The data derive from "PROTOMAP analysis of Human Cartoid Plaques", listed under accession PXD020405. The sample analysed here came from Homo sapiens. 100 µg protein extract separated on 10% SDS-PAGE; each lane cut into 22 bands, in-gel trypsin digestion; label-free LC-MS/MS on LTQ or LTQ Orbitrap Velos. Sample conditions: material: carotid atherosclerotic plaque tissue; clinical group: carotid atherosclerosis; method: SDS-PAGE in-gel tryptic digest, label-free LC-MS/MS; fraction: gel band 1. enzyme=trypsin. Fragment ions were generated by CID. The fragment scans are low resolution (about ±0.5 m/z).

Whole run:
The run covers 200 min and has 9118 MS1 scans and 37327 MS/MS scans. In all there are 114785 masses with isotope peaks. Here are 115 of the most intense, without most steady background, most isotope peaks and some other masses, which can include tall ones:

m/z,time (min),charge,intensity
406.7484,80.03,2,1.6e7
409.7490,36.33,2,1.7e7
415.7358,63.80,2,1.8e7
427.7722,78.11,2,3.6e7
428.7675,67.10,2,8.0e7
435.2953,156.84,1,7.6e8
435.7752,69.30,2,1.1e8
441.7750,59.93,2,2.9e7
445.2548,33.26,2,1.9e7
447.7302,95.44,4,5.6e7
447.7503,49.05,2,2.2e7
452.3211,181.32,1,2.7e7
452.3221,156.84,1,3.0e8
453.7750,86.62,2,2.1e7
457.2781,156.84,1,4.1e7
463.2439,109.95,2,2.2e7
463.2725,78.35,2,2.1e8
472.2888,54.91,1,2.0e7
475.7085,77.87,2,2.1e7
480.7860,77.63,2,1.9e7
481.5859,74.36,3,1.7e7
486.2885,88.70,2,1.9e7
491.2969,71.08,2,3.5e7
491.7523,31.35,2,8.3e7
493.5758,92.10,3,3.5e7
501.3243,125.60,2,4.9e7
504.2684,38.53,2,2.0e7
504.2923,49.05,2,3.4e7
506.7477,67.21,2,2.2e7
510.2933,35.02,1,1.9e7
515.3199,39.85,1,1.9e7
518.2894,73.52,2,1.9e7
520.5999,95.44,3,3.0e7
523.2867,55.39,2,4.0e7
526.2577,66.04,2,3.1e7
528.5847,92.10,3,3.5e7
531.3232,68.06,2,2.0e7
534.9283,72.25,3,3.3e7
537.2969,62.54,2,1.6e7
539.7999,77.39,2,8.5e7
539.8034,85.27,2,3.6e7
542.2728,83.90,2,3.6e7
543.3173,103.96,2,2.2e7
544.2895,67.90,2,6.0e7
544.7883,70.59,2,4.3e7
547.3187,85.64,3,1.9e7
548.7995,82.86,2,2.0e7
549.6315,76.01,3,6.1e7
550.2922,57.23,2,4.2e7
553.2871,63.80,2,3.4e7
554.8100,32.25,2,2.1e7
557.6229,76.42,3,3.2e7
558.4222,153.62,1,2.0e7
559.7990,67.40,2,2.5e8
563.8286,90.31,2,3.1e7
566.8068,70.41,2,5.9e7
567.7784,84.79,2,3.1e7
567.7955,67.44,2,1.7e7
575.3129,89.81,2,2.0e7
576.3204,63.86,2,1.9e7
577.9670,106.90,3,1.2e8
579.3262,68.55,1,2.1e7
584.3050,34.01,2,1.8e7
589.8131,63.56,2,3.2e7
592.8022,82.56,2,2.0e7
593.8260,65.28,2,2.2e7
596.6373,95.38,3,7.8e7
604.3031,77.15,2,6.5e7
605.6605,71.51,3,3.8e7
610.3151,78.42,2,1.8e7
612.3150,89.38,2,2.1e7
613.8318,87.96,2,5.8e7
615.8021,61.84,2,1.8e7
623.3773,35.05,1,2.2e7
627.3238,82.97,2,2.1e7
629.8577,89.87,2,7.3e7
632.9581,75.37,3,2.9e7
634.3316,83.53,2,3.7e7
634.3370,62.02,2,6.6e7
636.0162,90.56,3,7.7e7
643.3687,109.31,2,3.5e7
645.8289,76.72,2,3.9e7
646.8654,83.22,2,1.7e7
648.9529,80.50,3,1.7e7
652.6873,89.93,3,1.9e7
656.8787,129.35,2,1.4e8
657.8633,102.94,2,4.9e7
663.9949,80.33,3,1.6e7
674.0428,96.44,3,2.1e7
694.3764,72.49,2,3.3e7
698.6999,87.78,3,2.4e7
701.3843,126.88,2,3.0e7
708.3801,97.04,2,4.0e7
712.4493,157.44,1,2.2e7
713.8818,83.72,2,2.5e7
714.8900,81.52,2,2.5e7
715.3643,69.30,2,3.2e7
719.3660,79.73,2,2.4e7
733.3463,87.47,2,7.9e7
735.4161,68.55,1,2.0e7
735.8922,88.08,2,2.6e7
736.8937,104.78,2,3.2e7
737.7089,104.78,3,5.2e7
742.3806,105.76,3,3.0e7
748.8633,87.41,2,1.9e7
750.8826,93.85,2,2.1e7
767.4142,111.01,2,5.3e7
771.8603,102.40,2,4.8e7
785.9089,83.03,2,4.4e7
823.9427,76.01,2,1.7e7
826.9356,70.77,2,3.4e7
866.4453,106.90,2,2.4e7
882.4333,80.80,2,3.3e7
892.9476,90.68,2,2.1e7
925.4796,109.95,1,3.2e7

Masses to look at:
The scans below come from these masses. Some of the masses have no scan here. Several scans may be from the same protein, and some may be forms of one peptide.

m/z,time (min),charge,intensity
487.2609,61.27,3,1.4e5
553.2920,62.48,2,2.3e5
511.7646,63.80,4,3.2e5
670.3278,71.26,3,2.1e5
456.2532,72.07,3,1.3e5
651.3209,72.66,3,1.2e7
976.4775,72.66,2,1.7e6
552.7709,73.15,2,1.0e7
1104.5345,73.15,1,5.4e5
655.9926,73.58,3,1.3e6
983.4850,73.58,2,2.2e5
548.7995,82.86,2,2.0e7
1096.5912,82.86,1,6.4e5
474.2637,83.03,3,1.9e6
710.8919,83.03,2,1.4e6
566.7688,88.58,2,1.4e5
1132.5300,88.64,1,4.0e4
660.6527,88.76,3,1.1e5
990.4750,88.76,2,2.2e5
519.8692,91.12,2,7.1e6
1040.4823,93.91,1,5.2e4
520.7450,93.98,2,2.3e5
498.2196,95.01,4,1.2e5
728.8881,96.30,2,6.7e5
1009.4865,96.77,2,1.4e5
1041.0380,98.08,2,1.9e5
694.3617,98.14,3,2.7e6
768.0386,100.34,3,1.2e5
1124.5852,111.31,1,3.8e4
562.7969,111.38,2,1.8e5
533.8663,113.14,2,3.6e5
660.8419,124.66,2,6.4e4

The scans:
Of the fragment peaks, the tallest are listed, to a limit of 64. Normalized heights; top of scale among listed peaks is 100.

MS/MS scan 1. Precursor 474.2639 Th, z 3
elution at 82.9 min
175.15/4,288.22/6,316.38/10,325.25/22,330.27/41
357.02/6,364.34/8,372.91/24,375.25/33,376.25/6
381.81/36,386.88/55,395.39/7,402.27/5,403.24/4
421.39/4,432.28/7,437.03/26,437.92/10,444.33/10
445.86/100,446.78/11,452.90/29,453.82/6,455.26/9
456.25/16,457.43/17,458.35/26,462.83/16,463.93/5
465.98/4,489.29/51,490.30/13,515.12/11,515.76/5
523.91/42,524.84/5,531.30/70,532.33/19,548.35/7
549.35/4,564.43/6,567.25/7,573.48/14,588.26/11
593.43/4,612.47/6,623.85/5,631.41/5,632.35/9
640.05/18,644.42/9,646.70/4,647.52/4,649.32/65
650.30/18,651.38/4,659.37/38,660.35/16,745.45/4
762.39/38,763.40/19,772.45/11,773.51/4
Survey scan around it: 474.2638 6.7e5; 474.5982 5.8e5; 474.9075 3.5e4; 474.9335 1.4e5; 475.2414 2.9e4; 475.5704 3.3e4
Peak identities:
y(1) +R	175.15
y(2) +L	288.22
y(4) +NS	489.29
y(5) +C(cam)	649.32
y(5)++	325.25
y(6) +L	762.39
y(6)++	381.81
y(7)++ +Q	445.86
y(10)++ +VGV	573.48
b(4)	432.28
b(5) +V	531.30
b(6) +Q	659.37
b(6)++	330.27
b(7) +L	772.45
b(7)++	386.88
b(10)++ +C(cam)NS	567.25
b(11)++ +L	623.85
y(3) or b(3)	375.25
y(9)++ or b(9)++	523.91
y(4) iso1	490.30
b(5) iso1	532.33
y(5) iso1	650.30
b(6) iso1	660.35
y(6) iso1	763.40
b(7) iso1	773.51
Peptide call: KFVGVQLC(cam)NSLR (prob. 99%)

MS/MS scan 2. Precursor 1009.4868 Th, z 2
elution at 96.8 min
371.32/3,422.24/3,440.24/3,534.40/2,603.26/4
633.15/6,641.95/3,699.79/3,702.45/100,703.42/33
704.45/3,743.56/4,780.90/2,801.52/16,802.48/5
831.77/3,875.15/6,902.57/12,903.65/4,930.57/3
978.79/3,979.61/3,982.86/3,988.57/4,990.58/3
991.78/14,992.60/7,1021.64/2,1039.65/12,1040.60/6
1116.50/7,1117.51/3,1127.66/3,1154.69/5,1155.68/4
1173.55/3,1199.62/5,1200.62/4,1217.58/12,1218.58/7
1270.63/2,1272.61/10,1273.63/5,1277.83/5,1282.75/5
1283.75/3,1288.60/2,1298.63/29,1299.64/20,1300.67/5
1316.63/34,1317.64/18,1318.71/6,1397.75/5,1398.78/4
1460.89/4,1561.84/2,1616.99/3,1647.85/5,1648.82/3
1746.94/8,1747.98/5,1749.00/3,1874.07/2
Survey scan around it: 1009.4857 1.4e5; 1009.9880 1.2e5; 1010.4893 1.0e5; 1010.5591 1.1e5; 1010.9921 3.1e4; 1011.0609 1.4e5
Peak identities:
y(3) +VPR	371.32
y(4) +Y	534.40
y(6) +PA	702.45
y(7) +V	801.52
y(8) +T	902.57
y(9) +H	1039.65
y(10) +D	1154.69
y(11) +Q	1282.75
y(11)++	641.95
y(12) +D	1397.75
y(13)++ +Y	780.90
y(15)++ +ST	875.15
b(8)	979.61
b(9) +H	1116.50
b(10) +T	1217.58
b(11) +V	1316.63
b(14) +PAY	1647.85
b(15) +V	1746.94
y(9)-H2O	1021.64
b(4)-H2O	440.24
b(5)-H2O	603.26
b(10)-H2O	1199.62
b(11)-H2O	1298.63
a(11)	1288.60
y(6) iso1	703.42
y(7) iso1	802.48
y(8) iso1	903.65
y(9) iso1	1040.60
b(9) iso1	1117.51
y(10) iso1	1155.68
b(10) iso1	1218.58
y(11) iso1	1283.75
b(11) iso1	1317.64
y(12) iso1	1398.78
b(14) iso1	1648.82
b(15) iso1	1747.98
Peptide call: (fo)-IQSTYDQDHTVPAYVPR (prob. 85%)

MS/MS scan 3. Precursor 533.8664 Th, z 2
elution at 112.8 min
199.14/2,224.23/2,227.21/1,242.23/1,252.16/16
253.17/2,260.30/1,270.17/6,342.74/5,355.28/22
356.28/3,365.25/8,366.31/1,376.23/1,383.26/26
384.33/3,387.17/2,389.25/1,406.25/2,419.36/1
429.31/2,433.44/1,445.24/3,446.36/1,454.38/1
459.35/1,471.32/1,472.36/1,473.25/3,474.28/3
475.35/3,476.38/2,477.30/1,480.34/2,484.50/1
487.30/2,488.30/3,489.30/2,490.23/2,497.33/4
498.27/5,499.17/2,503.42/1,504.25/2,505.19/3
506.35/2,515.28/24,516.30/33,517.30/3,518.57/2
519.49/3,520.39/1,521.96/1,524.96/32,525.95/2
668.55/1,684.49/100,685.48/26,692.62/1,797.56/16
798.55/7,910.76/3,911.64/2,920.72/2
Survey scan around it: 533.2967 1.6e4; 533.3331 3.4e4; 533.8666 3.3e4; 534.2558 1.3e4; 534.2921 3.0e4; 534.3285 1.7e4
Peak identities:
y(6)	684.49
y(6)++	342.74
y(7) +I	797.56
y(8) +L	910.76
b(2) +(fo)-KL	270.17
b(3) +I	383.26
b(2)-H2O	252.16
b(3)-H2O	365.25
a(3) or y(3)-H2O	355.28
parent-H2O++	524.96
b(3) iso1	384.33
y(6) iso1	685.48
y(7) iso1	798.55
y(8) iso1	911.64
Peptide call: (fo)-KLIPITIIK (prob. 80%)

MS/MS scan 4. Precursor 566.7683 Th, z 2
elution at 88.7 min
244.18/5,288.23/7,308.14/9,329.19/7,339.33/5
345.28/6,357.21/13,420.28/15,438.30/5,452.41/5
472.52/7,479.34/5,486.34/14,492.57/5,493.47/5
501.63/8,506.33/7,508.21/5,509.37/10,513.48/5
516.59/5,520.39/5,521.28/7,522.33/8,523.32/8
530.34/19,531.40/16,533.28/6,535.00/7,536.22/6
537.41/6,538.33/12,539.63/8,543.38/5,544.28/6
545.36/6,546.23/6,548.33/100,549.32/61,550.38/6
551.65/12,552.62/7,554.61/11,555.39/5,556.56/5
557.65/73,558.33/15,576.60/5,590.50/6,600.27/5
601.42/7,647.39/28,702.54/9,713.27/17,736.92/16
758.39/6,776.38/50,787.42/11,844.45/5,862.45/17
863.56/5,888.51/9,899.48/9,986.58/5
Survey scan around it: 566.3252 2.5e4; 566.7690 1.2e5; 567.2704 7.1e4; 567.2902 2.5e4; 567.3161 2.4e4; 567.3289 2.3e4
Peak identities:
y(3) +WSK	420.28
y(4) +I	533.28
y(5) +G	590.50
y(6) +G	647.39
y(7) +E	776.38
y(8)++ +V	438.30
b(3) +(fo)-DNV	357.21
b(5) +EG	543.38
b(6) +G	600.27
b(7) +I	713.27
b(8) +W	899.48
b(9) +S	986.58
y(7)-H2O	758.39
b(3)-H2O	339.33
a(3)	329.19
b(4) or y(9)-H2O++	486.34
parent-H2O++	557.65
Peptide call: (fo)-DNVEGGIWSK (prob. 85%)

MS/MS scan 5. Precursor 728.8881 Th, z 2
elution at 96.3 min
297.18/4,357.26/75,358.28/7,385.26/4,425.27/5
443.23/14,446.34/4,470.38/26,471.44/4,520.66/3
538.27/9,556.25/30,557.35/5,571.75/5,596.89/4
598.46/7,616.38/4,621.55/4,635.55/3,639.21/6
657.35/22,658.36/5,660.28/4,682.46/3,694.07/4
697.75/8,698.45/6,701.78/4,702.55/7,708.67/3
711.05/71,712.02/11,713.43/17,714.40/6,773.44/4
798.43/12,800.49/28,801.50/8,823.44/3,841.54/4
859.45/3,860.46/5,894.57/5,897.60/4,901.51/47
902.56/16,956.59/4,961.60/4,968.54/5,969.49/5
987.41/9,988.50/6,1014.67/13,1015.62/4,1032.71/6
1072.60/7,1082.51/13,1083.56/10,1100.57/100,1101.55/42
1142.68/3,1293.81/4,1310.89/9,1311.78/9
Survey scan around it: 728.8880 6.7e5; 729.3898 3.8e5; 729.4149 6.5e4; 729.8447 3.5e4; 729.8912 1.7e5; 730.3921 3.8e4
Peak identities:
y(3) +PIK	357.26
y(4) +L	470.38
y(5) +Q	598.46
y(6) +D	713.43
y(7) +S	800.49
y(8) +T	901.51
y(9) +L	1014.67
y(10) +Q	1142.68
b(4)	443.23
b(5) +L	556.25
b(6) +T	657.35
b(8) +SD	859.45
b(9) +Q	987.41
b(10) +L	1100.57
b(3)-H2O	297.18
b(4)-H2O	425.27
b(5)-H2O	538.27
b(8)-H2O	841.54
b(9)-H2O	969.49
b(10)-H2O	1082.51
a(10)	1072.60
y(3) iso1	358.28
y(4) iso1	471.44
b(5) iso1	557.35
b(6) iso1	658.36
y(6) iso1	714.40
y(7) iso1	801.50
y(8) iso1	902.56
b(9) iso1	988.50
y(9) iso1	1015.62
b(10) iso1	1101.55
Peptide call: (fo)-TGQQLTSDQLPIK (prob. 80%)

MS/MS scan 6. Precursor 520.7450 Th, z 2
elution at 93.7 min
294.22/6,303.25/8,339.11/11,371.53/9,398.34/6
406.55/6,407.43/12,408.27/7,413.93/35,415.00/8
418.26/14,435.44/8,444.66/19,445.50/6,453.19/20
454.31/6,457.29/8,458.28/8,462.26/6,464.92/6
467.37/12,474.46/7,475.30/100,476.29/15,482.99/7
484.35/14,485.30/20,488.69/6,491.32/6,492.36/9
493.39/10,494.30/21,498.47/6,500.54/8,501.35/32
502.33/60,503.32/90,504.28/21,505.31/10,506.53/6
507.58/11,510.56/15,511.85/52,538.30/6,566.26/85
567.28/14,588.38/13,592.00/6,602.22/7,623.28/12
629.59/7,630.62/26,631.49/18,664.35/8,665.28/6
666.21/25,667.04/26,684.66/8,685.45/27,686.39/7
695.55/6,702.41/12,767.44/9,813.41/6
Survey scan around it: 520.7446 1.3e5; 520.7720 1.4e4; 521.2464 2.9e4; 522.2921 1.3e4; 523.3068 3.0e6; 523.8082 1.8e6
Peak identities:
y(2) +QR	303.25
y(3) +D	418.26
y(4) +G	475.30
y(5) +I	588.38
y(6) +N	702.41
b(2) +(fo)-FY	339.11
b(3) +N	453.19
b(4) +I	566.26
b(5) +G	623.28
y(4)-H2O	457.29
y(4)-NH3	458.28
a(4)	538.30
parent-H2O++	511.85
b(3) iso1	454.31
y(4) iso1	476.29
b(4) iso1	567.28
Peptide call: (fo)-FYNIGDQR (prob. 90%)

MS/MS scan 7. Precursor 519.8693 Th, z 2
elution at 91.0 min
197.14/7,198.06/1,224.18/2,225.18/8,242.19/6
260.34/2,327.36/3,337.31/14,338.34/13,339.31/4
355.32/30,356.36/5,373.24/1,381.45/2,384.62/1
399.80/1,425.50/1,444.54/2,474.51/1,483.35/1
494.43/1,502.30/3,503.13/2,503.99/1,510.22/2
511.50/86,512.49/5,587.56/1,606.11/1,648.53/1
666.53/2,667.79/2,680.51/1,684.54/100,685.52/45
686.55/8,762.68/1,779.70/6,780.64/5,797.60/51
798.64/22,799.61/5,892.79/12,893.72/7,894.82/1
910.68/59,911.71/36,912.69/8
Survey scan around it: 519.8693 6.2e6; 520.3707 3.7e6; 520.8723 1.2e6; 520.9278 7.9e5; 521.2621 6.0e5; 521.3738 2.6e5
Peak identities:
y(2) +IK	260.34
y(6)	684.54
y(7) +I	797.60
y(8) +L	910.68
b(3) +KLI	355.32
b(8)	892.79
b(2)-NH3	225.18
b(3)-H2O	337.31
a(3)	327.36
y(6) iso1	685.52
y(7) iso1	798.64
y(8) iso1	911.71
Peptide call: KLIPITIIK (prob. 99%)

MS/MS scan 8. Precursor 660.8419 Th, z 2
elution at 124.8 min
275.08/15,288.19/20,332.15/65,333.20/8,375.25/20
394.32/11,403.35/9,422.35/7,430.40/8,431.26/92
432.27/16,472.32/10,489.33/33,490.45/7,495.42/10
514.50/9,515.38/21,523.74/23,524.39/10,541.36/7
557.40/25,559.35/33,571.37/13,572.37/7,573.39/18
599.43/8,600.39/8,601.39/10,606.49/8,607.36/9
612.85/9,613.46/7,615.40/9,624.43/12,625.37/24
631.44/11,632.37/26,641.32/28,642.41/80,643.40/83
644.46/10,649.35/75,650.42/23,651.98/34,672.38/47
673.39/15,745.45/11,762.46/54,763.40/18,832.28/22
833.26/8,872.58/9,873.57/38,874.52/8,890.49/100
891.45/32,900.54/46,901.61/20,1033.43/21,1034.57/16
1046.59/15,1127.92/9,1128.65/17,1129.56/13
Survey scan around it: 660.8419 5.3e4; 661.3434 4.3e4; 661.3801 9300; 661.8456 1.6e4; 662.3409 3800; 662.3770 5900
Against scan 1, the neutral mass is about 100.10 Da lighter. Recurring here: scan 1's y(2), y(4), y(5), y(6) and y(10)++. Moved by the same mass: scan 1's b(4) to 332.15 (b(3) here), b(5) to 431.26 (b(4) here), b(6) to 559.35 (b(5) here), b(7) to 672.38 (b(6) here).
Peak identities:
y(2) +LR	288.19
y(3) +S	375.25
y(4) +N	489.33
y(5) +C(cam)	649.35
y(6) +L	762.46
y(7) +Q	890.49
y(8)++ +V	495.42
y(9) +G	1046.59
y(10)++ +V	573.39
b(2) +(fo)-FV	275.08
b(3) +G	332.15
b(4) +V	431.26
b(5) +Q	559.35
b(6) +L	672.38
b(9) +C(cam)NS	1033.43
y(4)-NH3	472.32
b(5)-H2O	541.36
a(4)	403.35
y(10)-NH3 or b(10)-H2O	1128.65
parent-H2O++	651.98
b(4) iso1	432.27
y(4) iso1	490.45
y(5) iso1	650.42
b(6) iso1	673.39
y(6) iso1	763.40
y(7) iso1	891.45
b(9) iso1	1034.57
Peptide call: (fo)-FVGVQLC(cam)NSLR (prob. 90%)

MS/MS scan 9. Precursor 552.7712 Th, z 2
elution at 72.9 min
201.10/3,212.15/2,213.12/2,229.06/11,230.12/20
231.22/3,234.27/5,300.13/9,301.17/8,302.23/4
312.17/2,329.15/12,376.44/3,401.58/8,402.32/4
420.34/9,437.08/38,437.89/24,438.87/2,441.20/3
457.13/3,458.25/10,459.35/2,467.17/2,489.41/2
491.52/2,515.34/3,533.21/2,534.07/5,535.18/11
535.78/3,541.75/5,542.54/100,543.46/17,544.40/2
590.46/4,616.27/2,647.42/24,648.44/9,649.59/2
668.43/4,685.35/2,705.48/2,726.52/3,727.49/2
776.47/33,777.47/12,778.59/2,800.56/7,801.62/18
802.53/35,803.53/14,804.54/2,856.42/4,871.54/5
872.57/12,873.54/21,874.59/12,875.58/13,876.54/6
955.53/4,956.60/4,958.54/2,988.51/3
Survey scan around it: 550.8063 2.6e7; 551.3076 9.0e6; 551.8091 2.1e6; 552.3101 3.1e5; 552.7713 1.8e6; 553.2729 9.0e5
Compared with scan 4, this peptide measures about 27.99 Da lighter. Recurring here: that scan's y(3), y(5), y(6) and y(7). Moved by the same mass: that scan's b(3) to 329.15, b(7) to 685.35, b(8) to 871.54, b(9) to 958.54.
Peak identities:
y(2) +SK	234.27
y(3) +W	420.34
y(5) +GI	590.46
y(6) +G	647.42
y(7) +E	776.47
y(8) +V	875.58
b(2) +DN	230.12
b(3) +V	329.15
b(4) +E	458.25
b(7) +GGI	685.35
b(8) +W	871.54
b(9) +S	958.54
y(3)-H2O	402.32
b(2)-H2O	212.15
b(3)-NH3	312.17
b(4)-NH3	441.20
b(7)-NH3	668.43
b(4) iso1	459.35
y(6) iso1	648.44
y(7) iso1	777.47
y(8) iso1	876.54
Peptide call: DNVEGGIWSK (prob. 99%)

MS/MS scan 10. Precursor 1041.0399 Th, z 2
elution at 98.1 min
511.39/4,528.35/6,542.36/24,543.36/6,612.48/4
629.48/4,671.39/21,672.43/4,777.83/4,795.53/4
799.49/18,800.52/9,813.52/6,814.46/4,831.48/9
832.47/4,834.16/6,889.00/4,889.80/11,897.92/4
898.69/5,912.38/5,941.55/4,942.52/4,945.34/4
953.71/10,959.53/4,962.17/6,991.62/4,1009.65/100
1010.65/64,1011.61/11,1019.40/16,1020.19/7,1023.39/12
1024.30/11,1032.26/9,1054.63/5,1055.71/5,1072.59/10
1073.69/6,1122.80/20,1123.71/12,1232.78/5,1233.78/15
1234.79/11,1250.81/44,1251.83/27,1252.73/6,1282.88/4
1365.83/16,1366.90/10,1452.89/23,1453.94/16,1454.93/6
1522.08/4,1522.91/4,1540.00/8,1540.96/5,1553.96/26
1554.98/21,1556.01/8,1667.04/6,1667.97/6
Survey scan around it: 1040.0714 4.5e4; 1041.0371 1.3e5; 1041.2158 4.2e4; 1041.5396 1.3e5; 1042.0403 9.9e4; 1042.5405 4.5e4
Peak identities:
y(4)	542.36
y(5) +E	671.39
y(6) +K	799.49
y(8) +PI	1009.65
y(9) +L	1122.80
y(10) +Q	1250.81
y(11) +D	1365.83
y(12) +S	1452.89
y(13) +T	1553.96
y(14) +L	1667.04
y(14)++	834.16
y(16)++ +QQ	962.17
b(5)	528.35
b(6) +T	629.48
b(8) +SD	831.48
b(9) +Q	959.53
b(10) +L	1072.59
b(12) +PI	1282.88
b(14) +KE	1540.00
y(8)-H2O	991.62
y(10)-H2O	1232.78
y(10)-NH3	1233.78
b(5)-NH3	511.39
b(6)-NH3	612.48
b(8)-H2O	813.52
b(9)-H2O	941.55
b(10)-H2O	1054.63
parent-H2O++	1032.26
y(4) iso1	543.36
y(5) iso1	672.43
y(6) iso1	800.52
b(8) iso1	832.47
y(8) iso1	1010.65
b(10) iso1	1073.69
y(9) iso1	1123.71
y(10)-NH3 iso1	1234.79
y(10) iso1	1251.83
y(11) iso1	1366.90
y(12) iso1	1453.94
b(14) iso1	1540.96
y(13) iso1	1554.98
y(14) iso1	1667.97
Peptide call: TGQQLTSDQLPIKEGYFR (prob. 99%)

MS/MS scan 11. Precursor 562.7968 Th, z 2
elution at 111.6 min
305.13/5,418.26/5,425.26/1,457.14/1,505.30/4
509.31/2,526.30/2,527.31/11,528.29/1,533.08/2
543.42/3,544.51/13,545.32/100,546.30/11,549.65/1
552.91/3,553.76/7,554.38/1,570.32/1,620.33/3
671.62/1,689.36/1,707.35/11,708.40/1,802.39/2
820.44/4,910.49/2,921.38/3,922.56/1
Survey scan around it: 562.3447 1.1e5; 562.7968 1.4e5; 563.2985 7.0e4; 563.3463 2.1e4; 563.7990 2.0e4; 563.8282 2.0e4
Peak identities:
b(8)	921.38
y(7) or b(6)	707.35
parent-H2O++	553.76
b(8) iso1	922.56
Peptide call: (fo)-IYLSDSLTGK (prob. 85%)

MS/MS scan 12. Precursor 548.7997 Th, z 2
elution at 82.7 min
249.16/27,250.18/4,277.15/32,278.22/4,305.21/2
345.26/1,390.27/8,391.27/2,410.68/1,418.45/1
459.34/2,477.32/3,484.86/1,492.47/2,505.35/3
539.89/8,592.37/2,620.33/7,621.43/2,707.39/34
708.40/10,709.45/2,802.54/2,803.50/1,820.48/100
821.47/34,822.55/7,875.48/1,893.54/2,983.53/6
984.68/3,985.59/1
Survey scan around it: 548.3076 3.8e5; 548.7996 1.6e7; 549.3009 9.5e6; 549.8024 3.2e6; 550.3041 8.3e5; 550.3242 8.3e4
Peak identities:
y(3) +TGK	305.21
y(5) +SL	505.35
y(6) +D	620.33
y(7) +S	707.39
y(8) +L	820.48
y(9) +Y	983.53
b(2) +IY	277.15
b(3) +L	390.27
b(4) +S	477.32
b(5) +D	592.37
b(8)-H2O	875.48
a(2)	249.16
parent-H2O++	539.89
b(3) iso1	391.27
y(6) iso1	621.43
y(7) iso1	708.40
y(8) iso1	821.47
y(9) iso1	984.68
Peptide call: IYLSDSLTGK (prob. 99%)

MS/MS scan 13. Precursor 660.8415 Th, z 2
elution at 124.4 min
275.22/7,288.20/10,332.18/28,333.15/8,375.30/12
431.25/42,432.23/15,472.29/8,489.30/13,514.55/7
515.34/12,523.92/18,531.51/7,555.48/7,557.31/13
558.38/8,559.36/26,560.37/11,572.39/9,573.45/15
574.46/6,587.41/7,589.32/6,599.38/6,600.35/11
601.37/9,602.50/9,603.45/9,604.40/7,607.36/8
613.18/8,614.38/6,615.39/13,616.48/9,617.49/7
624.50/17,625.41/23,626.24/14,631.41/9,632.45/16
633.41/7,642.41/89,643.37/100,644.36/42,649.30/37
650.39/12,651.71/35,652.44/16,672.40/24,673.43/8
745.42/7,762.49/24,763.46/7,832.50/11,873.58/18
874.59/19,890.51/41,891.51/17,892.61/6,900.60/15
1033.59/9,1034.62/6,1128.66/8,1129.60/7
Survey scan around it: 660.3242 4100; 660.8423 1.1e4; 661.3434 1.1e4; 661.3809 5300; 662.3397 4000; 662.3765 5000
Same precursor as scan 8 and at about the same time. Shared peaks include scan 8's b(9), y(2), y(3), y(4), y(5), y(6), y(7) and y(10)++.
Peak identities:
y(2) +LR	288.20
y(3) +S	375.30
y(4) +N	489.30
y(5) +C(cam)	649.30
y(6) +L	762.49
y(7) +Q	890.51
y(9)++ +GV	523.92
y(10)++ +V	573.45
b(2) +(fo)-FV	275.22
b(3) +G	332.18
b(4) +V	431.25
b(5) +Q	559.36
b(6) +L	672.40
b(7) +C(cam)	832.50
b(9) +NS	1033.59
y(4)-NH3	472.29
y(6)-NH3	745.42
b(10)-H2O or y(10)-NH3	1128.66
parent-H2O++	651.71
b(4) iso1	432.23
b(5) iso1	560.37
y(5) iso1	650.39
b(6) iso1	673.43
y(6) iso1	763.46
y(7) iso1	891.51
b(9) iso1	1034.62
Peptide call: (fo)-FVGVQLC(cam)NSLR (prob. 90%)

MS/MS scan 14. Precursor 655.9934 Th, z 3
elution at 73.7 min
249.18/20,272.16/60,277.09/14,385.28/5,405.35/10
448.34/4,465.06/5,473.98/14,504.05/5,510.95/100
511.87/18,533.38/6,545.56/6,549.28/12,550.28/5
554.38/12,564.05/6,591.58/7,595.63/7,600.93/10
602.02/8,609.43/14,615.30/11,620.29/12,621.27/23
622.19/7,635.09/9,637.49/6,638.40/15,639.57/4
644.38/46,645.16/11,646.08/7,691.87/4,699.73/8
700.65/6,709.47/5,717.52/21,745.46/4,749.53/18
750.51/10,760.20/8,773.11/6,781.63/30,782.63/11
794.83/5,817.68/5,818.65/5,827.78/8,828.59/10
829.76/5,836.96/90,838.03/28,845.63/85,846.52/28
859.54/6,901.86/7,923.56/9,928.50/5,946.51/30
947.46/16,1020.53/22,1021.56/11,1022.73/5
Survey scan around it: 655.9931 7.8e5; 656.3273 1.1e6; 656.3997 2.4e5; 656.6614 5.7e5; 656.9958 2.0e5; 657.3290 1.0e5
Peak identities:
y(4)	448.34
y(5) +T	549.28
y(7) +SI	749.53
y(8) +C(pam)	923.56
y(9) +P	1020.53
y(9)++	510.95
y(10)++ +S	554.38
y(13)++ +PDN	717.52
y(14)++ +K	781.63
y(15)++ +Q	845.63
b(2) +YI	277.09
b(3) +Q	405.35
b(4) +K	533.38
b(6) +PD	745.46
b(7) +N	859.54
b(8) +S	946.51
b(8)++	473.98
b(10)++ +PC(pam)	609.43
b(12)++ +SI	709.47
b(13)++ +T	760.20
b(8)-H2O	928.50
a(2)	249.18
y(5) iso1	550.28
y(7) iso1	750.51
b(8) iso1	947.46
y(9) iso1	1021.56
Peptide call: YIQKPDNSPC(pam)SITDSVK (prob. 90%)

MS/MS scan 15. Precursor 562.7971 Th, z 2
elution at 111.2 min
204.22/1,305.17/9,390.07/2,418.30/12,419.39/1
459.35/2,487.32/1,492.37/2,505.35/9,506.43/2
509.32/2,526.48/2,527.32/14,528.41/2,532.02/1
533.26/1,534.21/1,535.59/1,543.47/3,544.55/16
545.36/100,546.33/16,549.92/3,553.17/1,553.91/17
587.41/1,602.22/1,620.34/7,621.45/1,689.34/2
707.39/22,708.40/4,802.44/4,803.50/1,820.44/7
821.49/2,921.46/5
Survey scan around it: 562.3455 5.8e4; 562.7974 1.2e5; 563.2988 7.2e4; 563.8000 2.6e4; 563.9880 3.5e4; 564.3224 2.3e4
Peak identities:
b(8)	921.46
y(3) or b(2)	305.17
y(4) or b(3)	418.30
y(5) or b(4)	505.35
y(7) or b(6)	707.39
parent-H2O++	553.91
Peptide call: (fo)-IYLSDSLTGK (prob. 85%)

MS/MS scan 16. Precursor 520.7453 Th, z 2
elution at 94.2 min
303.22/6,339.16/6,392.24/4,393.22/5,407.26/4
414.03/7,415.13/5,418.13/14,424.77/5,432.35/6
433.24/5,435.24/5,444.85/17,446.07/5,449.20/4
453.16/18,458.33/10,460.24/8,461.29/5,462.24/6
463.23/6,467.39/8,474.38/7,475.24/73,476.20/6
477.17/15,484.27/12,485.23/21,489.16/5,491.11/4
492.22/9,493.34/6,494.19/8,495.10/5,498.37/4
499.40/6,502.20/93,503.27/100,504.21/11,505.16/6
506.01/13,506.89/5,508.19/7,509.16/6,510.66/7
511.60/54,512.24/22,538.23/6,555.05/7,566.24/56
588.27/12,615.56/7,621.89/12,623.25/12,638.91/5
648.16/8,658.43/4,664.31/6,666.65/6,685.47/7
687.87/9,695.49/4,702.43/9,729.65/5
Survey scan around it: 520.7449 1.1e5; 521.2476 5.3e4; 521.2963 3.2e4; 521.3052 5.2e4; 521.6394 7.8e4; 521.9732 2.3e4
Same precursor as scan 6 and at about the same time. Recurring here: that scan's b(3), b(4), b(5), y(2), y(3), y(4), y(5) and y(6).
Peak identities:
y(2) +QR	303.22
y(3) +D	418.13
y(4) +G	475.24
y(5) +I	588.27
y(6) +N	702.43
b(2) +(fo)-FY	339.16
b(3) +N	453.16
b(4) +I	566.24
b(5) +G	623.25
b(3)-H2O	435.24
parent-H2O++	511.60
y(4) iso1	476.20
Peptide call: (fo)-FYNIGDQR (prob. 90%)

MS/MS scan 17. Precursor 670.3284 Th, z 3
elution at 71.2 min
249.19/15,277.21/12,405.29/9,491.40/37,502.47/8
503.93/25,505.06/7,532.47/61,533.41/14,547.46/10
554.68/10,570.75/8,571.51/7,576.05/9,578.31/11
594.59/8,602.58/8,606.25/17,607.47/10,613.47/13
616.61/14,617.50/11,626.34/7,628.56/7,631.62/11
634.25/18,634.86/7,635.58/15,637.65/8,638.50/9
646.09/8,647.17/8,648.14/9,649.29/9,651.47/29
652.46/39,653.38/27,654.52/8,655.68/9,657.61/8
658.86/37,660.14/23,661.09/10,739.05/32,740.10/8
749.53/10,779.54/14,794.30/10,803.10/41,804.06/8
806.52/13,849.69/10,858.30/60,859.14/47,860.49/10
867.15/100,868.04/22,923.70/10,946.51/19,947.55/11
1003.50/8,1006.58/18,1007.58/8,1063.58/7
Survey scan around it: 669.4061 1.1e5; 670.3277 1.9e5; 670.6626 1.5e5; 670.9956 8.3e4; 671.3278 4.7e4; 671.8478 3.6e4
Against scan 14, this peptide measures about 43.01 Da heavier. The peaks in common include scan 14's b(2), b(3) and b(8). Moved by the same mass, divided by the ion's charge: that scan's y(9) to 1063.58, y(9)++ to 532.47, y(10)++ to 576.05, y(13)++ to 739.05, y(14)++ to 803.10.
Peak identities:
y(5)	606.25
y(7) +SI	806.52
y(9) +PC(cam)	1063.58
y(9)++	532.47
y(10)++ +S	576.05
y(13)++ +PDN	739.05
y(14)++ +K	803.10
y(15)++ +Q	867.15
b(2) +YI	277.21
b(3) +Q	405.29
b(8)	946.51
b(10)++ +PC(cam)	602.58
b(11)++ +S	646.09
b(5)-NH3	613.47
a(2)	249.19
b(8) iso1	947.55
Peptide call: YIQKPDNSPC(cam)SITD(cam)SVK (prob. 70%)

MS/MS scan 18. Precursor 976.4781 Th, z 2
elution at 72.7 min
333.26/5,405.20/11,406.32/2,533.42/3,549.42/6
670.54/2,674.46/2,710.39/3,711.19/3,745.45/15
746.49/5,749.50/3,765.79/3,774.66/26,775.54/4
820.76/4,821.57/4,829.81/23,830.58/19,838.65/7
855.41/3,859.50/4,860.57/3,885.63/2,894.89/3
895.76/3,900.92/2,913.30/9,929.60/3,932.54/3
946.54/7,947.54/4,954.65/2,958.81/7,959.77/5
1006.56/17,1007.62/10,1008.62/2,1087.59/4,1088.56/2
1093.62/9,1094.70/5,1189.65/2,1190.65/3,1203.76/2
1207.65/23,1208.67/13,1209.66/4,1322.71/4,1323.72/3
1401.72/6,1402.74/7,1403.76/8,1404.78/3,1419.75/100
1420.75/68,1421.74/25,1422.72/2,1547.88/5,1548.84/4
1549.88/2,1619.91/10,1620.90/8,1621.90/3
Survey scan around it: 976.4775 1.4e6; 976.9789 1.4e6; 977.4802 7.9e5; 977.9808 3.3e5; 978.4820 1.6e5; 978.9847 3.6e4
Against scan 14, the neutral mass is about 14.02 Da lighter. Recurring here: scan 14's b(3), b(4), b(6), b(7), b(8), y(5) and y(7). Shifted by that mass, divided by the ion's charge: scan 14's y(9) to 1006.56, y(13)++ to 710.39, y(14)++ to 774.66, y(15)++ to 838.65.
Peak identities:
y(3) +SVK	333.26
y(5) +TD	549.42
y(7) +SI	749.50
y(9) +PC(cam)	1006.56
y(10) +S	1093.62
y(11) +N	1207.65
y(12) +D	1322.71
y(13) +P	1419.75
y(13)++	710.39
y(14) +K	1547.88
y(14)++	774.66
y(15)++ +Q	838.65
b(3) +YIQ	405.20
b(4) +K	533.42
b(6) +PD	745.45
b(7) +N	859.50
b(8) +S	946.54
b(10) +PC(cam)	1203.76
b(12) +SI	1403.76
b(14) +TD	1619.91
y(11)-H2O	1189.65
y(11)-NH3	1190.65
y(13)-H2O	1401.72
y(13)-NH3	1402.74
b(8)-NH3	929.60
b(3) iso1	406.32
b(6) iso1	746.49
b(8) iso1	947.54
y(9) iso1	1007.62
y(10) iso1	1094.70
y(11) iso1	1208.67
y(12) iso1	1323.72
b(12) iso1	1404.78
y(13) iso1	1420.75
y(14) iso1	1548.84
b(14) iso1	1620.90
Peptide call: YIQKPDNSPC(cam)SITDSVK (prob. 99%)

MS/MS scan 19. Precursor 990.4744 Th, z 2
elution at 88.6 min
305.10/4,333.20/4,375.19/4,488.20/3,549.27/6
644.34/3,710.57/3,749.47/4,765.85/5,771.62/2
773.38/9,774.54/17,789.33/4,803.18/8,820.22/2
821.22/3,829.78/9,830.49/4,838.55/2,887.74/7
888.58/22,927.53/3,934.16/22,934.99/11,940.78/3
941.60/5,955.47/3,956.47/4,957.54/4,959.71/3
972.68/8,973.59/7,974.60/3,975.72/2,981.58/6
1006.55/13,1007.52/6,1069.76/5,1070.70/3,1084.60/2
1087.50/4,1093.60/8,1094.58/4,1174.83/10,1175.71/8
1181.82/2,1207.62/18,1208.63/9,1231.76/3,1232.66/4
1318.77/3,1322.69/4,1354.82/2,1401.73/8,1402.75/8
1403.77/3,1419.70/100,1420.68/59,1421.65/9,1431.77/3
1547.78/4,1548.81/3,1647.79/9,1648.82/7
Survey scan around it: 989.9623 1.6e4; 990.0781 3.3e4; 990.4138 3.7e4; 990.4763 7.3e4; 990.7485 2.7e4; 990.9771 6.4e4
Against scan 18, the neutral mass is about 27.99 Da heavier. Shared peaks include that scan's y(10), y(11), y(12), y(13), y(13)++, y(14), y(14)++ and y(15)++. Shifted by that mass: scan 18's b(6) to 773.38, b(12) to 1431.77, b(14) to 1647.79.
Peak identities:
y(3) +SVK	333.20
y(5) +TD	549.27
y(7) +SI	749.47
y(9) +PC(cam)	1006.55
y(10) +S	1093.60
y(11) +N	1207.62
y(12) +D	1322.69
y(13) +P	1419.70
y(13)++	710.57
y(14) +K	1547.78
y(14)++	774.54
y(15)++ +Q	838.55
b(2) +(fo)-YI	305.10
b(6)	773.38
b(11)	1318.77
b(12) +I	1431.77
b(14) +TD	1647.79
y(6)-H2O	644.34
y(13)-H2O	1401.73
y(13)-NH3	1402.75
b(8)-H2O	956.47
parent-H2O++	981.58
y(9) iso1	1007.52
y(10) iso1	1094.58
y(11) iso1	1208.63
y(13) iso1	1420.68
y(14) iso1	1548.81
b(14) iso1	1648.82
Peptide call: (fo)-YIQKPDNSPC(cam)SITDSVK (prob. 85%)

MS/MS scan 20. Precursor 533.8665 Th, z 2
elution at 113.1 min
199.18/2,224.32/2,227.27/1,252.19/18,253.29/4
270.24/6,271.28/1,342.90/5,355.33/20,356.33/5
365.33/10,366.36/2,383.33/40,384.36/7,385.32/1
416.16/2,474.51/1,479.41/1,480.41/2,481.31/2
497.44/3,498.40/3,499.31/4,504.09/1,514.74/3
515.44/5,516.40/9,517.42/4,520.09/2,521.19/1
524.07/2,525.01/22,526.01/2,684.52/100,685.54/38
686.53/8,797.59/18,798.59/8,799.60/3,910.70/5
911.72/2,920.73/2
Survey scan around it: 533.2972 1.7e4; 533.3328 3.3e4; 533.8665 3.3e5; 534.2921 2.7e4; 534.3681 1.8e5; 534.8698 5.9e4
Compared with scan 7, this peptide measures about 27.99 Da heavier. Recurring here: scan 7's y(6), y(7) and y(8). Shifted by that mass: scan 7's b(3) to 383.33, b(8) to 920.73.
Peak identities:
y(6)	684.52
y(6)++	342.90
y(7) +I	797.59
y(8) +L	910.70
b(2) +(fo)-KL	270.24
b(3) +I	383.33
b(4) +P	480.41
b(8)	920.73
b(2)-H2O	252.19
b(3)-H2O	365.33
a(3) or y(3)-H2O	355.33
parent-H2O++	525.01
b(3) iso1	384.36
y(6) iso1	685.54
y(7) iso1	798.59
y(8) iso1	911.72
Peptide call: (fo)-KLIPITIIK (prob. 90%)

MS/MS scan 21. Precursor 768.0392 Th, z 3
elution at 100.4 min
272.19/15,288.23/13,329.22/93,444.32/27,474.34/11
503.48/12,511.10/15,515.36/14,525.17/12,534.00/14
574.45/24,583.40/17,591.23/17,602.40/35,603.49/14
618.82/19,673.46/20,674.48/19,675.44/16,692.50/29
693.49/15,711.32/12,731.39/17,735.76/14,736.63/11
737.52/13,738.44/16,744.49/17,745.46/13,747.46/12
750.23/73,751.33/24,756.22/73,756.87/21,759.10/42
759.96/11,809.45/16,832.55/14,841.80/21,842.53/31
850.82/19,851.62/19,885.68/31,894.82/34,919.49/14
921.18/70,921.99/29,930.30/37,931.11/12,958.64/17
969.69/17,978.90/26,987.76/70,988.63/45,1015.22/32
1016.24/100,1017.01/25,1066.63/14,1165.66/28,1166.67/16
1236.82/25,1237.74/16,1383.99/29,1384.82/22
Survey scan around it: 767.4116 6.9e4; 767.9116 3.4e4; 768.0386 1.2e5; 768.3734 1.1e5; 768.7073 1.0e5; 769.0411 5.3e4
Peak identities:
y(2) +PR	272.19
y(3) +D(cam)	444.32
y(4) +A	515.36
y(5) +S	602.40
y(6) +E	731.39
y(7) +T	832.55
y(8) +S	919.49
b(9)	851.62
b(12) +NTV	1165.66
b(12)++	583.40
b(14) +AF	1383.99
b(14)++	692.50
b(18)++	894.82
b(19)++ +A	930.30
b(20)++ +D(cam)	1016.24
b(8)-NH3	747.46
b(12)-H2O++	574.45
b(18)-H2O++	885.68
b(19)-H2O++	921.18
b(11)++ or y(9)++	534.00
y(11)++ or b(13)++	618.82
y(9) or b(11)	1066.63
b(13) or y(11)	1236.82
y(5) iso1	603.49
b(12) iso1	1166.67
b(14) iso1	1384.82
Peptide call: NPLGEGPVSNTVAFSTESAD(cam)PR (prob. 35%)

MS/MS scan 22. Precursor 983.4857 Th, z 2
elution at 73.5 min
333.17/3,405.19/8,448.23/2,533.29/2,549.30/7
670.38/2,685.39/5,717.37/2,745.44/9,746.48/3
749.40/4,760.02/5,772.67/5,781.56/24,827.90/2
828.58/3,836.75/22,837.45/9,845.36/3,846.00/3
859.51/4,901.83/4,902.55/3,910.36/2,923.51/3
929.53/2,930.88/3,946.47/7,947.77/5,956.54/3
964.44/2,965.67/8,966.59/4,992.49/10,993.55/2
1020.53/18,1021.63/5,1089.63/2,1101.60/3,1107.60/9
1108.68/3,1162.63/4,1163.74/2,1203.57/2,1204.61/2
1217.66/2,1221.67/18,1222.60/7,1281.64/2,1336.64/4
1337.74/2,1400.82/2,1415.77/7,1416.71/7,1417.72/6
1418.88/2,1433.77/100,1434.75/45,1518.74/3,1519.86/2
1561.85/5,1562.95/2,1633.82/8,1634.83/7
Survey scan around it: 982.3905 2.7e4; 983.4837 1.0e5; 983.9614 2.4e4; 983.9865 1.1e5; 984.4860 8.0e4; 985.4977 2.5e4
Same neutral mass as scan 14, in a different charge state and at about the same time. Recurring here: scan 14's b(7), b(8), y(4), y(5), y(7), y(8), y(9) and y(14)++.
Peak identities:
y(3) +SVK	333.17
y(4) +D	448.23
y(5) +T	549.30
y(7) +SI	749.40
y(8) +C(pam)	923.51
y(9) +P	1020.53
y(10) +S	1107.60
y(11) +N	1221.67
y(12) +D	1336.64
y(13) +P	1433.77
y(14) +K	1561.85
y(14)++	781.56
b(3) +YIQ	405.19
b(4) +K	533.29
b(6) +PD	745.44
b(7) +N	859.51
b(8) +S	946.47
b(10) +PC(pam)	1217.66
b(12) +SI	1417.72
b(13) +T	1518.74
b(14) +D	1633.82
y(10)-H2O	1089.63
y(11)-H2O	1203.57
y(11)-NH3	1204.61
y(13)-H2O	1415.77
y(15)-H2O++	836.75
b(8)-NH3	929.53
b(6) iso1	746.48
y(9) iso1	1021.63
y(10) iso1	1108.68
y(11) iso1	1222.60
y(12) iso1	1337.74
b(12) iso1	1418.88
y(13) iso1	1434.75
b(13) iso1	1519.86
y(14) iso1	1562.95
b(14) iso1	1634.83
Peptide call: YIQKPDNSPC(pam)SITDSVK (prob. 90%)

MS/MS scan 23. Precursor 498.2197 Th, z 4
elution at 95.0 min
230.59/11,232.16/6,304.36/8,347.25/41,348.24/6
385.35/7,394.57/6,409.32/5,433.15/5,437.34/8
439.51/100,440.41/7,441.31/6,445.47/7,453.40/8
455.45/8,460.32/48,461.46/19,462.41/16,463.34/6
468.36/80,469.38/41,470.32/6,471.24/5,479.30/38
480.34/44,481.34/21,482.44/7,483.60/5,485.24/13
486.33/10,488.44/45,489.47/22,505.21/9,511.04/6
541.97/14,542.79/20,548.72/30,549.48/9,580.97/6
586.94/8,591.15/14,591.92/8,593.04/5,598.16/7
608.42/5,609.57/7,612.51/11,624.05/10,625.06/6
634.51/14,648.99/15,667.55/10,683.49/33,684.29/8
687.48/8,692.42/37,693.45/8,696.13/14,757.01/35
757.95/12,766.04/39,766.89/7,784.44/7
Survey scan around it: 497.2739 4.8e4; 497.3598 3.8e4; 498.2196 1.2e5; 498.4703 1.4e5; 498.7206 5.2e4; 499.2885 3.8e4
Peak identities:
y(2) +GR	232.16
y(3) +D	347.25
y(4) +L	460.32
y(4)++	230.59
b(8)++	468.36
b(9)++ +F	541.97
b(10)++ +V	591.15
b(11)++ +D	648.99
b(12)++ +S	692.42
b(13)++ +F	766.04
b(14)+++ +L	548.72
b(12)-H2O++	683.49
b(13)-H2O++	757.01
y(4) iso1	461.46
Peptide call: GHGEDHC(pam)QFVDSFLDGR (prob. 65%)

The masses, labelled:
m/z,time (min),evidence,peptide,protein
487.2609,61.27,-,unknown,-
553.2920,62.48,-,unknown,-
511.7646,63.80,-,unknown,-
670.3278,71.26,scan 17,YIQKPDNSPC(cam)SITD(cam)SVK (uncertain),"ABI3BP, if the peptide is right"
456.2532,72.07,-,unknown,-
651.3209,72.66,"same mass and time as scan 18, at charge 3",YIQKPDNSPC(cam)SITDSVK,ABI3BP
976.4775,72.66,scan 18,YIQKPDNSPC(cam)SITDSVK,ABI3BP
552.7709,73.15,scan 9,DNVEGGIWSK,ABI3BP
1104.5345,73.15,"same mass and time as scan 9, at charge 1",DNVEGGIWSK,ABI3BP
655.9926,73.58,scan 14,YIQKPDNSPC(pam)SITDSVK,ABI3BP
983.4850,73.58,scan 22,YIQKPDNSPC(pam)SITDSVK,ABI3BP
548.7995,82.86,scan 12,IYLSDSLTGK,ABI3BP
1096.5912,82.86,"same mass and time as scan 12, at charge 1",IYLSDSLTGK,ABI3BP
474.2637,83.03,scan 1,KFVGVQLC(cam)NSLR,ABI3BP
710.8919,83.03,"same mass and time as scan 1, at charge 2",KFVGVQLC(cam)NSLR,ABI3BP
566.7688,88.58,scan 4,(fo)-DNVEGGIWSK,ABI3BP
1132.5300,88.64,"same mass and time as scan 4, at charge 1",(fo)-DNVEGGIWSK,ABI3BP
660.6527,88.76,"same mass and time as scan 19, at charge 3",(fo)-YIQKPDNSPC(cam)SITDSVK,ABI3BP
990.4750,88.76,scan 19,(fo)-YIQKPDNSPC(cam)SITDSVK,ABI3BP
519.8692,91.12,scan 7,KLIPITIIK,ABI3BP
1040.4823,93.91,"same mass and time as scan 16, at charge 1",(fo)-FYNIGDQR,ABI3BP
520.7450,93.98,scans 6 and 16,(fo)-FYNIGDQR,ABI3BP
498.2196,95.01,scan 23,GHGEDHC(pam)QFVDSFLDGR (uncertain),"ABI3BP, if the peptide is right"
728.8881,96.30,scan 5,(fo)-TGQQLTSDQLPIK (uncertain),"ABI3BP, if the peptide is right"
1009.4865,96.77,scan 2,(fo)-IQSTYDQDHTVPAYVPR,ABI3BP
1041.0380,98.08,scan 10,TGQQLTSDQLPIKEGYFR,ABI3BP
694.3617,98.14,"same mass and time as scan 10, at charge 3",TGQQLTSDQLPIKEGYFR,ABI3BP
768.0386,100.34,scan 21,NPLGEGPVSNTVAFSTESAD(cam)PR (only a guess),"ABI3BP, if the peptide is right"
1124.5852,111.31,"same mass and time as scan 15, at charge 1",(fo)-IYLSDSLTGK,ABI3BP
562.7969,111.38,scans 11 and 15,(fo)-IYLSDSLTGK,ABI3BP
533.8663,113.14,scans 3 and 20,(fo)-KLIPITIIK,ABI3BP
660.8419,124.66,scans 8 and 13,(fo)-FVGVQLC(cam)NSLR,ABI3BP

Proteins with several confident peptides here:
- Scans 1, 2, 4, 6, 7, 8, 9, 10, 11, 12, 13, 14, 15, 16, 18, 19, 20 and 22: 9 peptides of Target of Nesh-SH3 (ABI3BP, Q7Z7G0). These scans cover residues 196-205, 222-247, 798-814, 968-979, 982-999 and 1017-1034 of its 1068 residues. Scans 3, 5, 17, 21 and 23 may belong here too.